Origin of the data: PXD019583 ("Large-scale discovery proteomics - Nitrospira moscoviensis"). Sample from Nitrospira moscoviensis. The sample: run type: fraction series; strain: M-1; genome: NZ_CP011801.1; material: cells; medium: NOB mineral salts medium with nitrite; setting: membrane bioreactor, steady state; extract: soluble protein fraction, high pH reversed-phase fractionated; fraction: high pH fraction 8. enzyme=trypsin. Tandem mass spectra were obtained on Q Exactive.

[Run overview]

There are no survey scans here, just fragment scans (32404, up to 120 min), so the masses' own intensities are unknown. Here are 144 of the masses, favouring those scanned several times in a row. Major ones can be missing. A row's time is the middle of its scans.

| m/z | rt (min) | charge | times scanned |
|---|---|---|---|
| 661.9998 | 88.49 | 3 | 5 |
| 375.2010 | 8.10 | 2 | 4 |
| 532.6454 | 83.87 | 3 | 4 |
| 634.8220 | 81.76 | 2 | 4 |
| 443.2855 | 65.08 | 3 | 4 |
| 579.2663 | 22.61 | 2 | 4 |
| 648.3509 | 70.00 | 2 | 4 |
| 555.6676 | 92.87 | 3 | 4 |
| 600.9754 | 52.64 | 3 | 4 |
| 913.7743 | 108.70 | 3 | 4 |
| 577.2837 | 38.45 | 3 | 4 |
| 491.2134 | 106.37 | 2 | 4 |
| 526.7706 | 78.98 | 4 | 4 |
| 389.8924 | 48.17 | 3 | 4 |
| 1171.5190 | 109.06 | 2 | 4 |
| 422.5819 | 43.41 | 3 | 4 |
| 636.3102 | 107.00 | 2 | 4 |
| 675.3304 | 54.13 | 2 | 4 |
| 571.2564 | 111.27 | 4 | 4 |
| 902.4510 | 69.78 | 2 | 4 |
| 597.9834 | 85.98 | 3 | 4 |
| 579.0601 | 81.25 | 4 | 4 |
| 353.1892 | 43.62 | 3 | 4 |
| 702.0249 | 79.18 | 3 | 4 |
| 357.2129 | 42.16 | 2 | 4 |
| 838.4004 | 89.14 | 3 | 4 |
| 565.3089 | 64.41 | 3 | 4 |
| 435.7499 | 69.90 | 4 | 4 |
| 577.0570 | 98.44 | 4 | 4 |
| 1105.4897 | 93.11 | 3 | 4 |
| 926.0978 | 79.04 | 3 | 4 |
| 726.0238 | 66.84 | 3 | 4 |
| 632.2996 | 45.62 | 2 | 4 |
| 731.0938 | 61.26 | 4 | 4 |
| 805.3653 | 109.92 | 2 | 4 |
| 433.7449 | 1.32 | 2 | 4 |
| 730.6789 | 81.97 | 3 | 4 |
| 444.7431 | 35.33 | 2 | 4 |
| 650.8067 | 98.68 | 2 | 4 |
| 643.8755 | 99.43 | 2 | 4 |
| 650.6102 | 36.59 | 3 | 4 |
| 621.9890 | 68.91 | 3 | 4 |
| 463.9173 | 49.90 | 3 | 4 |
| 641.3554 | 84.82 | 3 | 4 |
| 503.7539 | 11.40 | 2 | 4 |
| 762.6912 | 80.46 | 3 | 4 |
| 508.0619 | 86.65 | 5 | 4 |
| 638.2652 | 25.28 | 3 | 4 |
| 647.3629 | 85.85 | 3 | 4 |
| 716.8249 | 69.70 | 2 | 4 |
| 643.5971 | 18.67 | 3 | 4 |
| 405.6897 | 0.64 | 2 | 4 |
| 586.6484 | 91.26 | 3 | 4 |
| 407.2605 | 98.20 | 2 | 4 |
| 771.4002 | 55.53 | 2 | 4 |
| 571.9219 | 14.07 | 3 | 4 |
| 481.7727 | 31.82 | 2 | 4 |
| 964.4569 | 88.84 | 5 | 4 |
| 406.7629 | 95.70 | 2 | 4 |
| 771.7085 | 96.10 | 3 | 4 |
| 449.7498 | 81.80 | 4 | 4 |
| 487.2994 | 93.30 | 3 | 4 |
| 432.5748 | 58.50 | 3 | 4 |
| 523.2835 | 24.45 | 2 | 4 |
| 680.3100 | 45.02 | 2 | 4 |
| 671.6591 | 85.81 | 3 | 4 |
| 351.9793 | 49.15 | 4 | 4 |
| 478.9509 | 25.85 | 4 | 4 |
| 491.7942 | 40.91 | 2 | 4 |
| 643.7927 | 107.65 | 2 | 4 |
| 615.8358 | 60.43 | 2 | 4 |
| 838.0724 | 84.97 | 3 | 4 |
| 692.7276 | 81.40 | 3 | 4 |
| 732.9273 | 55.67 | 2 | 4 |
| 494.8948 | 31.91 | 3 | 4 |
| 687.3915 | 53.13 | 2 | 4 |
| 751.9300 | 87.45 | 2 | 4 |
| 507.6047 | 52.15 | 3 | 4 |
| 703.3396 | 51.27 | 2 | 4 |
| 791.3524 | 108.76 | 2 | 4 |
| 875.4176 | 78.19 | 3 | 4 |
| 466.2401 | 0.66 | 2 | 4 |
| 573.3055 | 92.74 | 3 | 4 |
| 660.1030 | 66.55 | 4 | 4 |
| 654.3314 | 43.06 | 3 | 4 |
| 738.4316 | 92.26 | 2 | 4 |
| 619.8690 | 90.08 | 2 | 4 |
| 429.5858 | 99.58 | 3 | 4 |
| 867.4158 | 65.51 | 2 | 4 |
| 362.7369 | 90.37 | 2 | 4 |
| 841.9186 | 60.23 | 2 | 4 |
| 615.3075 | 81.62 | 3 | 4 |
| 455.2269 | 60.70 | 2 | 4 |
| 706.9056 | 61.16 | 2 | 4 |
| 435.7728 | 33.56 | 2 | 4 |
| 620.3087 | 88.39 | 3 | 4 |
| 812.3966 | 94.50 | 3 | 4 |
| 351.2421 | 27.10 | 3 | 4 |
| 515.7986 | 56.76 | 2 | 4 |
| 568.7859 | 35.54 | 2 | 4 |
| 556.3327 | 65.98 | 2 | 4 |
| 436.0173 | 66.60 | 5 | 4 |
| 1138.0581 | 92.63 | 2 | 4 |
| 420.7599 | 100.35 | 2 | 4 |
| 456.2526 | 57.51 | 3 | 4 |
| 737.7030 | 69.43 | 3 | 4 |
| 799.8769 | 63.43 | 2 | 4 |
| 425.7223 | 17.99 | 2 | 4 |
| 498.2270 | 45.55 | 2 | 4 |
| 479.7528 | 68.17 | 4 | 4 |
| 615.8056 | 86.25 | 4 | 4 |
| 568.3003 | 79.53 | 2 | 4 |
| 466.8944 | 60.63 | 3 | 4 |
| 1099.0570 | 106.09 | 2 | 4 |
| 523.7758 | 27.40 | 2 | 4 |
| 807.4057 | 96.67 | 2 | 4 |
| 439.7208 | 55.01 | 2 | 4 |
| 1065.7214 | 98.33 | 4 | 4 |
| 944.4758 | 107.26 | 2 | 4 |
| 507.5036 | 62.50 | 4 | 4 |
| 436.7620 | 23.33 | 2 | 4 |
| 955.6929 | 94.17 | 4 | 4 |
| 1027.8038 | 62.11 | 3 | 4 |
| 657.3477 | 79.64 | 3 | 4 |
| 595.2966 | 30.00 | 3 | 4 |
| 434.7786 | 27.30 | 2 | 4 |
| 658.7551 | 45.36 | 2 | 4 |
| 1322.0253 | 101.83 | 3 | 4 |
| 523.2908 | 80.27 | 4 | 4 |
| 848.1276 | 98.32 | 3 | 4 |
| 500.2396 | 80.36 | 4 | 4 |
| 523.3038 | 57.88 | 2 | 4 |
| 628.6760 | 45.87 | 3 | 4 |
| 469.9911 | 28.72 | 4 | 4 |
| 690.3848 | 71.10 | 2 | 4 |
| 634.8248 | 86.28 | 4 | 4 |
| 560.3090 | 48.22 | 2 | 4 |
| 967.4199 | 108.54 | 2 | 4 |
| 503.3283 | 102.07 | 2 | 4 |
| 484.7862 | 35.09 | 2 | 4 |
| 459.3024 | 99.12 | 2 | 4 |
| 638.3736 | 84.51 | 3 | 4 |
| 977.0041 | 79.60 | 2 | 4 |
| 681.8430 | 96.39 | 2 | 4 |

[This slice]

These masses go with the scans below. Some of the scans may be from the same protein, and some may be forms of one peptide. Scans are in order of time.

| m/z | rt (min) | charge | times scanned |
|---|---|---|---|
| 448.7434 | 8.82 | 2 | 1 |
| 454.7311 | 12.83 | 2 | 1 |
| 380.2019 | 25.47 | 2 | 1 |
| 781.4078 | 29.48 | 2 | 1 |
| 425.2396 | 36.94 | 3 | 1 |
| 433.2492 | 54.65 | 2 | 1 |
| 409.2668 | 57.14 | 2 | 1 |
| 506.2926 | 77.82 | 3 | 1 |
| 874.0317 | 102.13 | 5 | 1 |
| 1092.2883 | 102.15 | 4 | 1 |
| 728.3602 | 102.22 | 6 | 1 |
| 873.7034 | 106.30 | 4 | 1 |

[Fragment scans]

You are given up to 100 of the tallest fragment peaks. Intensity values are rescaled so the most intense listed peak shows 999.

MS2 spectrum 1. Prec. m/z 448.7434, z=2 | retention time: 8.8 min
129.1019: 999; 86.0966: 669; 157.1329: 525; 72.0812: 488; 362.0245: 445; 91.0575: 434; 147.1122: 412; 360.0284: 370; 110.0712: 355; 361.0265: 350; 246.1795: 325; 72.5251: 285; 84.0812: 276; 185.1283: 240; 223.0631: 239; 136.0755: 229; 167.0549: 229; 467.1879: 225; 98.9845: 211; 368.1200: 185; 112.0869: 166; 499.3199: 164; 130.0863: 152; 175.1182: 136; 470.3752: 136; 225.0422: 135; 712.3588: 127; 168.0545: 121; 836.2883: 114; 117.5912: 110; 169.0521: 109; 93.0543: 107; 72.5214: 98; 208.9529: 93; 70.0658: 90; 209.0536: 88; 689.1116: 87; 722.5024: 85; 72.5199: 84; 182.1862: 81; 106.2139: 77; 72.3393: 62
Top hit: ALVHDDVK
Reliability: high
Interpreted peaks: {"immonium V": 72.0812, "immonium K-NH3": 84.0812, "immonium L/I": 86.0966, "immonium H": 110.0712, "y1-H2O": 129.1019, "y1-NH3": 130.0863, "y1": 147.1122, "a2": 157.1329, "b2": 185.1283, "y2": 246.1795, "internal HDD": 368.1200, "internal VHDD": 467.1879, "y6": 712.3588}

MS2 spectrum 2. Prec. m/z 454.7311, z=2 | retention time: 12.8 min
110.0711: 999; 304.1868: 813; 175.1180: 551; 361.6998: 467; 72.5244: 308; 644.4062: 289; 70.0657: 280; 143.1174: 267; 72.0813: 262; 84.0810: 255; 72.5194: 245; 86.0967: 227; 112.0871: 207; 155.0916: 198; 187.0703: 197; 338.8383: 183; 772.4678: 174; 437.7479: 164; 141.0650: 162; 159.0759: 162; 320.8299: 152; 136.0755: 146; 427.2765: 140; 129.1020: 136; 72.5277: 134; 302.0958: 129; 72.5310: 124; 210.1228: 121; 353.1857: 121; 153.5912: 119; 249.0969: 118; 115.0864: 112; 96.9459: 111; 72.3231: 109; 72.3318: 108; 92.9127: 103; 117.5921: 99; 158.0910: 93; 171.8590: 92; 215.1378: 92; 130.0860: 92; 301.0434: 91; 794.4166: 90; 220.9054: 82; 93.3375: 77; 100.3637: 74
Top hit: unassigned

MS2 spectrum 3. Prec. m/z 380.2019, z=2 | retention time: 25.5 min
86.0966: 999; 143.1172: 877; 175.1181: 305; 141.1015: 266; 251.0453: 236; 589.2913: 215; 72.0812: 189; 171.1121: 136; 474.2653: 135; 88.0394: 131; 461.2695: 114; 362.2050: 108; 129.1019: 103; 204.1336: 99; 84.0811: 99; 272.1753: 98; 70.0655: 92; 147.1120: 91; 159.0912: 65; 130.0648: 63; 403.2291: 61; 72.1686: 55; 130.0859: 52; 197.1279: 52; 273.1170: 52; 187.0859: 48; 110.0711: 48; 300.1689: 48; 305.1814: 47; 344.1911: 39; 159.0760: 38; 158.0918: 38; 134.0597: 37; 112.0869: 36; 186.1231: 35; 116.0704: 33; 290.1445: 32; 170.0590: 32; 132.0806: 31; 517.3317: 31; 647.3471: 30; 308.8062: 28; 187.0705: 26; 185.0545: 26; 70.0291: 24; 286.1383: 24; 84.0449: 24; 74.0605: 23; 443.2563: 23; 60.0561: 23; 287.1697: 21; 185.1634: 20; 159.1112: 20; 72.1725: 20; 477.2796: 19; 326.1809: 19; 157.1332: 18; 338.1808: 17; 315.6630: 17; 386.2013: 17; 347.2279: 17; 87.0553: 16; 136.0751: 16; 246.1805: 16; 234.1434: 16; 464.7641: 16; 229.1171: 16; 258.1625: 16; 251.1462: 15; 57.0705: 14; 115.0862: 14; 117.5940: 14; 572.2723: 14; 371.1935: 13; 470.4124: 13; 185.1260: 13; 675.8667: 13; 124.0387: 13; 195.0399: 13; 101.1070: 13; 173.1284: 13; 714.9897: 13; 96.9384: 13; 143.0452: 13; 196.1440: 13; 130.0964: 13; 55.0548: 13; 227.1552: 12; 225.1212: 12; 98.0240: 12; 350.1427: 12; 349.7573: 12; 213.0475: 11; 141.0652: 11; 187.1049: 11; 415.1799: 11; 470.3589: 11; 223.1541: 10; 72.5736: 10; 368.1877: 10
Top hit: GLDALDR
Reliability: low
Other contenders: VADALDR, very low
Interpreted peaks for the first candidate: {"immonium L/I": 86.0966, "immonium D": 88.0394, "immonium R-NH3": 112.0869, "a2": 143.1172, "internal AL-CO": 157.1332, "y1-NH3": 158.0918, "internal DA-CO": 159.0760, "b2": 171.1121, "y1": 175.1181, "internal AL": 185.1260, "internal DA": 187.0705, "internal LD": 229.1171, "y2-NH3": 273.1170, "b3": 286.1383, "y2": 290.1445, "parent-H2O 2+": 371.1935, "y3-NH3": 386.2013, "y3": 403.2291, "internal DALD": 415.1799, "y4": 474.2653, "y5": 589.2913}

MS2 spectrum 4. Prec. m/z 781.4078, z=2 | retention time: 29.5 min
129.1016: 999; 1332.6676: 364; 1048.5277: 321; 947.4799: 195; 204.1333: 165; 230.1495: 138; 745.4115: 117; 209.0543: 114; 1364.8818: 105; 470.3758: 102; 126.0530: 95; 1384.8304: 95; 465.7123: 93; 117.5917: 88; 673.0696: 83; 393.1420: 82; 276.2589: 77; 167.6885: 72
Top hit: TKGNLTSDEQTVLR
Reliability: high
Interpreted peaks: {"b2": 230.1495, "y6": 745.4115, "y8": 947.4799, "y9": 1048.5277, "y12": 1332.6676}

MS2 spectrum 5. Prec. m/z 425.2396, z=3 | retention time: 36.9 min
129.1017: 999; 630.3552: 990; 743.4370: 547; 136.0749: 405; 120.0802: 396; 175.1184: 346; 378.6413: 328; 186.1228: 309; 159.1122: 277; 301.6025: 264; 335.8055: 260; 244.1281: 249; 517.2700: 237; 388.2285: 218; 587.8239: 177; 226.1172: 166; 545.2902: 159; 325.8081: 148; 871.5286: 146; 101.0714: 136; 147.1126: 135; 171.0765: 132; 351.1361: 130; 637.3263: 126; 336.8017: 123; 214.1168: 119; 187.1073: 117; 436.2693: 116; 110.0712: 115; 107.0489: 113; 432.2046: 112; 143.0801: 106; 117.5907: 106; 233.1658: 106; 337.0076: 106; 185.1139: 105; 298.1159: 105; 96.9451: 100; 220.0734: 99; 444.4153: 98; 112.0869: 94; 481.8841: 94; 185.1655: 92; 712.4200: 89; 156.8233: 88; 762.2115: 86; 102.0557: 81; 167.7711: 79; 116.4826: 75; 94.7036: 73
Top hit: VSTDKILENVR
Reliability: very high
Interpreted peaks: {"immonium E": 102.0557, "immonium R-NH3": 112.0869, "a2": 159.1122, "y1": 175.1184, "b2": 187.1073, "y3": 388.2285, "internal STDK": 432.2046, "y7 2+": 436.2693, "y4": 517.2700, "y10 2+": 587.8239, "y5": 630.3552, "y6": 743.4370, "y7": 871.5286}

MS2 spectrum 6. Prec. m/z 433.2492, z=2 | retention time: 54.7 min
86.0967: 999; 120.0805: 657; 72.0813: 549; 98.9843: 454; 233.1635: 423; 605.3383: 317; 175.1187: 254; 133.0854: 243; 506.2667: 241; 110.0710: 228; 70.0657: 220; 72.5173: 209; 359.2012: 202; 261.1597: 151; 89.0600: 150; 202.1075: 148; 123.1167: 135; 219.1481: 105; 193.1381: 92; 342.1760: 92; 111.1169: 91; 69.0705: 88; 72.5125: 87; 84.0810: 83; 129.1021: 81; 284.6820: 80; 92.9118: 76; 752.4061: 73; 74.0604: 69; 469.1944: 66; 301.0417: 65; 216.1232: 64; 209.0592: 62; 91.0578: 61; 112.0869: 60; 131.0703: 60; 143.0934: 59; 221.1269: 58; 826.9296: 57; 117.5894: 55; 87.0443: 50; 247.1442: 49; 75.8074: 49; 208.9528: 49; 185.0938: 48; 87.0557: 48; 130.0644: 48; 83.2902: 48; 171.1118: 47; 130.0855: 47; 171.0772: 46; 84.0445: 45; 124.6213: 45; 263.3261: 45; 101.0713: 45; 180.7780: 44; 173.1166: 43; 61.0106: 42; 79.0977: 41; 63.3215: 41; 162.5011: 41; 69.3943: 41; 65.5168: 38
Top hit: LFVFPSR
Reliability: very high
Interpreted peaks: {"immonium P": 70.0657, "immonium V": 72.0813, "immonium L/I": 86.0967, "immonium R-NH3": 112.0869, "immonium F": 120.0805, "y1": 175.1187, "internal FV-CO": 219.1481, "a2": 233.1635, "internal FV": 247.1442, "b2": 261.1597, "y3-NH3": 342.1760, "y3": 359.2012, "y4": 506.2667, "y5": 605.3383, "y6": 752.4061}

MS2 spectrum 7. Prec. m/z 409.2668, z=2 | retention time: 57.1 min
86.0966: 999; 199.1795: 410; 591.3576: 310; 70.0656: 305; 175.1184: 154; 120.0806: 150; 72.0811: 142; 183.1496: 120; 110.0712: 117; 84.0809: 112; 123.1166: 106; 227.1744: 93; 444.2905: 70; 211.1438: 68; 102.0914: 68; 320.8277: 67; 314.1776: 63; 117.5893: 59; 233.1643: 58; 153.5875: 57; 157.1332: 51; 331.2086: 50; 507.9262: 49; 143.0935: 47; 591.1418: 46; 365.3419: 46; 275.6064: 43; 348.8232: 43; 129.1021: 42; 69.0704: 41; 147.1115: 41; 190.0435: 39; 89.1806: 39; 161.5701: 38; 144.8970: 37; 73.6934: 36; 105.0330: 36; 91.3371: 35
Top hit: LIFLGVR
Reliability: very high
Interpreted peaks: {"immonium V": 72.0811, "immonium L/I": 86.0966, "immonium F": 120.0806, "y1": 175.1184, "a2": 199.1795, "b2": 227.1744, "y3-NH3": 314.1776, "y3": 331.2086, "y4": 444.2905, "y5": 591.3576}

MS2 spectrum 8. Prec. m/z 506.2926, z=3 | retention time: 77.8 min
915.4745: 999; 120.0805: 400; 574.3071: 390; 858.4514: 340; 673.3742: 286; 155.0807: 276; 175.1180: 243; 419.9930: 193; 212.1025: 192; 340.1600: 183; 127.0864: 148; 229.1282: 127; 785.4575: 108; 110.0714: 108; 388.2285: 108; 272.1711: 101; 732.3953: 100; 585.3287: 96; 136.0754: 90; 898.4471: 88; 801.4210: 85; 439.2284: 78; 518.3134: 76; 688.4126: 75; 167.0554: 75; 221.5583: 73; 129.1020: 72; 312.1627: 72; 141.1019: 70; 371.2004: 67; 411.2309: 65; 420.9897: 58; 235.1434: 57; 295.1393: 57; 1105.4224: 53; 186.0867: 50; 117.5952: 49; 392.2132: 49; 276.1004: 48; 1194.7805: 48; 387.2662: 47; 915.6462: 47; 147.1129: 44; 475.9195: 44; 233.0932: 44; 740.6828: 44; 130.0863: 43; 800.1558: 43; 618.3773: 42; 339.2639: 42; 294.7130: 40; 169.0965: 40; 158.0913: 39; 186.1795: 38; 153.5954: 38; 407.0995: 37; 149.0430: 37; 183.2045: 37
Top hit: RVDTLFPAVMVLR
Reliability: very high
Interpreted peaks: {"b2-NH3 2+": 120.0805, "y1-NH3": 158.0913, "y1": 175.1180, "b3": 371.2004, "y3": 387.2662, "y4": 518.3134, "b5": 585.3287, "y6": 688.4126, "b6": 732.3953, "y7": 785.4575}

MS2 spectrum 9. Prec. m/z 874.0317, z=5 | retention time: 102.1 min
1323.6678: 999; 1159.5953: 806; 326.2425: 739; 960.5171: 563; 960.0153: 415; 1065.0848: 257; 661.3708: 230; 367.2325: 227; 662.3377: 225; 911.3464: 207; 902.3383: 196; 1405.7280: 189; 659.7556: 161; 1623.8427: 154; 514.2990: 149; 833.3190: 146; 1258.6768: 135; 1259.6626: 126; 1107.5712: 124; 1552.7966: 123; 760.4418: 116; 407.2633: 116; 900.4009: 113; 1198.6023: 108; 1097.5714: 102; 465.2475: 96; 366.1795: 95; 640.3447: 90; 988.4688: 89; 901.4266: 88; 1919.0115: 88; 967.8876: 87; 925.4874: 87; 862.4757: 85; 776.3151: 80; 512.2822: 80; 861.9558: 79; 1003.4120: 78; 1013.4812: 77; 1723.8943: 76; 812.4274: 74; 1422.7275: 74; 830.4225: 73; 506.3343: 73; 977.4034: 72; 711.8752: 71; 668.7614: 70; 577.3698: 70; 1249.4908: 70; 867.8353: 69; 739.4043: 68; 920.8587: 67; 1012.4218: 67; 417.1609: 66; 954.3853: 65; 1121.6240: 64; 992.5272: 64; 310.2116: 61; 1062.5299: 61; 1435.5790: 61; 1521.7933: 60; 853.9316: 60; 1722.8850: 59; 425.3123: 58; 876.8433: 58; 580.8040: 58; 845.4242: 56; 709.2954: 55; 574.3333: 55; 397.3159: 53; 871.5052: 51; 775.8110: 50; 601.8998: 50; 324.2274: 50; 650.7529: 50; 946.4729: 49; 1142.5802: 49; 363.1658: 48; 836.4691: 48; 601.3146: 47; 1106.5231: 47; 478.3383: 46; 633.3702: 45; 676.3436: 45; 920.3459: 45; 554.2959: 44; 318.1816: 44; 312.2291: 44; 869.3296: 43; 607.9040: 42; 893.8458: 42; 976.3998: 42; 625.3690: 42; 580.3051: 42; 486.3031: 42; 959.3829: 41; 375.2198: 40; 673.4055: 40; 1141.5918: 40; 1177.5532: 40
Top hit: YAQTGAHC(+57.02)SGSESVDDSSLAVLPIPVVAFFVPHWNLHDIK selected as M+2
Reliability: very high
Interpreted peaks: {"internal VLP": 310.2116, "internal VAF": 318.1816, "internal LPI": 324.2274, "b3": 363.1658, "internal AFF": 366.1795, "internal PVVA": 367.2325, "y3": 375.2198, "internal PIPV": 407.2633, "internal SVDD": 417.1609, "internal VAFF": 465.2475, "internal PIPVV": 506.3343, "y4": 512.2822, "internal PVVAF": 514.2990, "internal PIPVVA": 577.3698, "y9 2+": 580.3051, "y9 2+ isotope": 580.8040, "y5": 625.3690, "y16 3+": 640.3447, "b13-H2O 2+": 659.7556, "internal PVVAFF": 661.3708, "b13 2+": 668.7614, "b14-H2O 2+": 709.2954, "y6": 739.4043, "b15 2+": 775.8110, "b15 2+ isotope": 776.3151, "y13 2+": 812.4274, "b16 2+": 833.3190, "y14 2+": 861.9558, "b17-H2O 2+": 867.8353, "y23 3+": 871.5052, "b17 2+": 876.8433, "b18-H2O 2+": 911.3464, "b18 2+": 920.3459, "y7": 925.4874, "b9-NH3": 959.3829, "y16 2+": 960.0153, "y16 2+ isotope": 960.5171, "b19-H2O 2+": 967.8876, "b9": 976.3998, "b9 isotope": 977.4034, "b20-H2O 2+": 1003.4120, "b20 2+": 1012.4218, "y8": 1062.5299, "y18 2+": 1065.0848, "y19 2+": 1121.6240, "y9-H2O": 1141.5918, "y9-NH3": 1142.5802, "y9": 1159.5953, "b12": 1249.4908, "y10": 1258.6768, "y11": 1405.7280, "b14": 1435.5790, "y12": 1552.7966, "y13": 1623.8427, "y14": 1722.8850, "y14 isotope": 1723.8943, "y16": 1919.0115}

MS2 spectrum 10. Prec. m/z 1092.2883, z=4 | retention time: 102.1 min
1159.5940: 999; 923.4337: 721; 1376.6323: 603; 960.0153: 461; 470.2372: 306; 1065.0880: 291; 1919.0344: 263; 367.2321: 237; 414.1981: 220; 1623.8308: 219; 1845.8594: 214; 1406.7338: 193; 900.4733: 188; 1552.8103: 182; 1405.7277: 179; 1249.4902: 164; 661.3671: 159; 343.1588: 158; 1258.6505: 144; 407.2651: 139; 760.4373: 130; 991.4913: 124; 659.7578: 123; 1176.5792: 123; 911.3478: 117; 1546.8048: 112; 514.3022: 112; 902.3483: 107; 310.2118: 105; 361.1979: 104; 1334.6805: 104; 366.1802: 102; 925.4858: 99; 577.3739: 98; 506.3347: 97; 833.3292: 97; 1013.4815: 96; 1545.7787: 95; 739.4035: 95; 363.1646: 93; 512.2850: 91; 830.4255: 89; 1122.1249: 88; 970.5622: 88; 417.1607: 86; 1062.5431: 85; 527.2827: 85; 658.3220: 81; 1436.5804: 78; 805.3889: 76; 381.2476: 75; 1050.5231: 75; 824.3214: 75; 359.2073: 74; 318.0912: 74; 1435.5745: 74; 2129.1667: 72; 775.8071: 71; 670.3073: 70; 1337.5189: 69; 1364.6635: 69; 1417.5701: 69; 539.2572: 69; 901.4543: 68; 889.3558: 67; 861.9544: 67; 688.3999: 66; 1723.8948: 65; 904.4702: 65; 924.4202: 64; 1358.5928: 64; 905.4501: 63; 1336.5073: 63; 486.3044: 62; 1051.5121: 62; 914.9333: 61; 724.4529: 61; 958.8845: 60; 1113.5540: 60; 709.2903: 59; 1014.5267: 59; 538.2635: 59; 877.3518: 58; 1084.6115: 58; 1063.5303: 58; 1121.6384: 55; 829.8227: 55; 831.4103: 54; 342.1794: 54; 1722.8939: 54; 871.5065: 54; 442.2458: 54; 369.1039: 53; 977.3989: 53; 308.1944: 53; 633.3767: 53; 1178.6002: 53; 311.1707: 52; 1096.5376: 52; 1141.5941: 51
Top hit: YAQTGAHC(+57.02)SGSESVDDSSLAVLPIPVVAFFVPHWNLHDIK selected as M+2
Reliability: very high
Interpreted peaks: {"internal PIP": 308.1944, "internal VLP": 310.2118, "internal DDS": 318.0912, "y6-H2O 2+": 361.1979, "b3": 363.1646, "internal AFF": 366.1802, "internal PVVA": 367.2321, "internal AVLP": 381.2476, "internal PIPV": 407.2651, "internal SVDD": 417.1607, "internal PIPVV": 506.3347, "y4": 512.2850, "internal PVVAF": 514.3022, "b13-H2O 2+": 659.7578, "internal PVVAFF": 661.3671, "b14-H2O 2+": 709.2903, "y6": 739.4035, "b15 2+": 775.8071, "b16-H2O 2+": 824.3214, "b16 2+": 833.3292, "y14 2+": 861.9544, "y23 3+": 871.5065, "b8": 889.3558, "b18-H2O 2+": 911.3478, "y7": 925.4858, "y16 2+": 960.0153, "y8": 1062.5431, "y18 2+": 1065.0880, "y19 2+": 1121.6384, "y9-H2O": 1141.5941, "y9": 1159.5940, "b12": 1249.4902, "y10": 1258.6505, "y37 3+": 1334.6805, "b13": 1336.5073, "b13 isotope": 1337.5189, "y11": 1405.7277, "y11 isotope": 1406.7338, "b14-H2O": 1417.5701, "b14": 1435.5745, "b14 isotope": 1436.5804, "y12": 1552.8103, "y13": 1623.8308, "y14": 1722.8939, "y14 isotope": 1723.8948, "y16": 1919.0344, "y18": 2129.1667}

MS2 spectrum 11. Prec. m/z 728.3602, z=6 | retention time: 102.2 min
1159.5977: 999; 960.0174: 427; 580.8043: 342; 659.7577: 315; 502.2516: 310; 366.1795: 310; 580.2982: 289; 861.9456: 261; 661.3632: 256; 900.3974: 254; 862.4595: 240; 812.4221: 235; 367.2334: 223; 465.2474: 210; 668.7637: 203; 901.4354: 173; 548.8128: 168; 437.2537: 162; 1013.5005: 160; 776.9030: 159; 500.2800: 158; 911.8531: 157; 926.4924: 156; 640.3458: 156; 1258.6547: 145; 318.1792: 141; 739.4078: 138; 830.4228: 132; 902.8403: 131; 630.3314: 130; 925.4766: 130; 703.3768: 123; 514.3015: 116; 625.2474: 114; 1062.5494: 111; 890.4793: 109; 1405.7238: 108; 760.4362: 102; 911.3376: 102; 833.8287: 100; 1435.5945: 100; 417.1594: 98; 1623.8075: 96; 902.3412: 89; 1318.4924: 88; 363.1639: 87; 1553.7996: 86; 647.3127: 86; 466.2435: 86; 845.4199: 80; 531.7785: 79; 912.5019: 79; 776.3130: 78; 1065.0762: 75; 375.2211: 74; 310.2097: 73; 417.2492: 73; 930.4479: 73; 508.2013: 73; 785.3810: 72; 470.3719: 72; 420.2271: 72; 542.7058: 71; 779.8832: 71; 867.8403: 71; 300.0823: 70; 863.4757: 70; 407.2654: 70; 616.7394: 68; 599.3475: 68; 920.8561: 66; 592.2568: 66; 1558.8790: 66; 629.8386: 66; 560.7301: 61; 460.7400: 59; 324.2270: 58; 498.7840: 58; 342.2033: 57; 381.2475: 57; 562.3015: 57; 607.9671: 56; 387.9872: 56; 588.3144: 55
Top hit: YAQTGAHC(+57.02)SGSESVDDSSLAVLPIPVVAFFVPHWNLHDIK selected as M+1
Reliability: high
Interpreted peaks: {"internal VLP": 310.2097, "internal VAF": 318.1792, "internal LPI": 324.2270, "b3": 363.1639, "internal AFF": 366.1795, "internal PVVA": 367.2334, "y3": 375.2211, "internal AVLP": 381.2475, "internal PIPV": 407.2654, "internal SVDD": 417.1594, "internal VVAF": 417.2492, "y10 3+": 420.2271, "internal VAFF": 465.2474, "b10-H2O 2+": 508.2013, "internal PVVAF": 514.3015, "y8 2+": 531.7785, "b11 2+": 560.7301, "y9 2+": 580.2982, "y9 2+ isotope": 580.8043, "b12-NH3 2+": 616.7394, "b12 2+": 625.2474, "y10 2+": 629.8386, "y16 3+": 640.3458, "b13-H2O 2+": 659.7577, "b13 2+": 668.7637, "y11 2+": 703.3768, "y6": 739.4078, "y12 2+": 776.9030, "internal PHWNLH": 785.3810, "y13 2+": 812.4221, "y14 2+": 861.9456, "b17-H2O 2+": 867.8403, "b18-H2O 2+": 911.3376, "b18-NH3 2+": 911.8531, "y7": 925.4766, "y16 2+": 960.0174, "y8": 1062.5494, "y18 2+": 1065.0762, "y9": 1159.5977, "y10": 1258.6547, "b13-H2O": 1318.4924, "y11": 1405.7238, "b14": 1435.5945}

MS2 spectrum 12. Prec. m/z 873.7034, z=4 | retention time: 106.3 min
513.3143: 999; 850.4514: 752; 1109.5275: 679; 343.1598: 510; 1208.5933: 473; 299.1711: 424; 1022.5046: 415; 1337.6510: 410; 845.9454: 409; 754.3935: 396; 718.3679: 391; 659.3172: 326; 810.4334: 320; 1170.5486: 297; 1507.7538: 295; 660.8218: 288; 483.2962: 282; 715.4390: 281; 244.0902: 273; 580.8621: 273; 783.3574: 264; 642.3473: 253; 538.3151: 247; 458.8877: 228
Top hit: VNELTNELEQFLAANLALAVQVSGDHAEPIQR selected as M+2
Reliability: high
Interpreted peaks: {"internal NE": 244.0902, "internal ANL": 299.1711, "b3": 343.1598, "y4": 513.3143, "y5": 642.3473, "y13 2+": 718.3679, "b7-NH3": 783.3574, "y15 2+": 810.4334, "y16 2+": 845.9454, "y7": 850.4514, "y9": 1022.5046, "y10": 1109.5275, "b10": 1170.5486, "y11": 1208.5933}

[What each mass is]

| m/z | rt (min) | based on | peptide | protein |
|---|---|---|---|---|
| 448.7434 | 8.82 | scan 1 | ALVHDDVK | Lipoprotein (A0A0K2G908) |
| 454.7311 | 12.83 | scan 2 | unknown | - |
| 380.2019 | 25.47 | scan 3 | GLDALDR (uncertain) | - |
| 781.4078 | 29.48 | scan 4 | TKGNLTSDEQTVLR | DUF1844 domain-containing protein (A0A0K2GAC3) |
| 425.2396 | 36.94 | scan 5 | VSTDKILENVR | Lipoprotein LPP20-like domain-containing protein (A0A0K2GFE9) |
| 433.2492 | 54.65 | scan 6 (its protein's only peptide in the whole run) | LFVFPSR | Putative Mannosyltransferase (A0A0K2GG51) (rests on one peptide) |
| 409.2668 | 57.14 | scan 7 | LIFLGVR | Putative Exopolyphosphatase (A0A0K2GJB3) |
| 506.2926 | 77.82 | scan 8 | RVDTLFPAVMVLR | Putative Exopolyphosphatase (A0A0K2GJB3) |
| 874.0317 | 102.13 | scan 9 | YAQTGAHC(+57.02)SGSESVDDSSLAVLPIPVVAFFVPHWNLHDIK selected as M+2 | Lipoprotein (A0A0K2G908) |
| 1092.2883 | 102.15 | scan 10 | YAQTGAHC(+57.02)SGSESVDDSSLAVLPIPVVAFFVPHWNLHDIK selected as M+2 | Lipoprotein (A0A0K2G908) |
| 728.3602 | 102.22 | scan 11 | YAQTGAHC(+57.02)SGSESVDDSSLAVLPIPVVAFFVPHWNLHDIK selected as M+1 | Lipoprotein (A0A0K2G908) |
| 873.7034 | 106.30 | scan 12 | VNELTNELEQFLAANLALAVQVSGDHAEPIQR selected as M+2 | Lipoprotein LPP20-like domain-containing protein (A0A0K2GFE9) |

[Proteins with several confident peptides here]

- Scans 1, 9, 10 and 11: 2 peptides of Lipoprotein (NITMOv2_0920, A0A0K2G908). These scans cover residues 27-74 of its 129 residues.
- Scans 5 and 12: 2 peptides of Lipoprotein LPP20-like domain-containing protein (NITMOv2_3175, A0A0K2GFE9). These scans cover residues 110-120 and 212-243 of its 376 residues.
- Scans 7 and 8: 2 peptides of Putative Exopolyphosphatase (NITMOv2_4660, A0A0K2GJB3). These scans cover residues 116-122 and 267-279 of its 517 residues.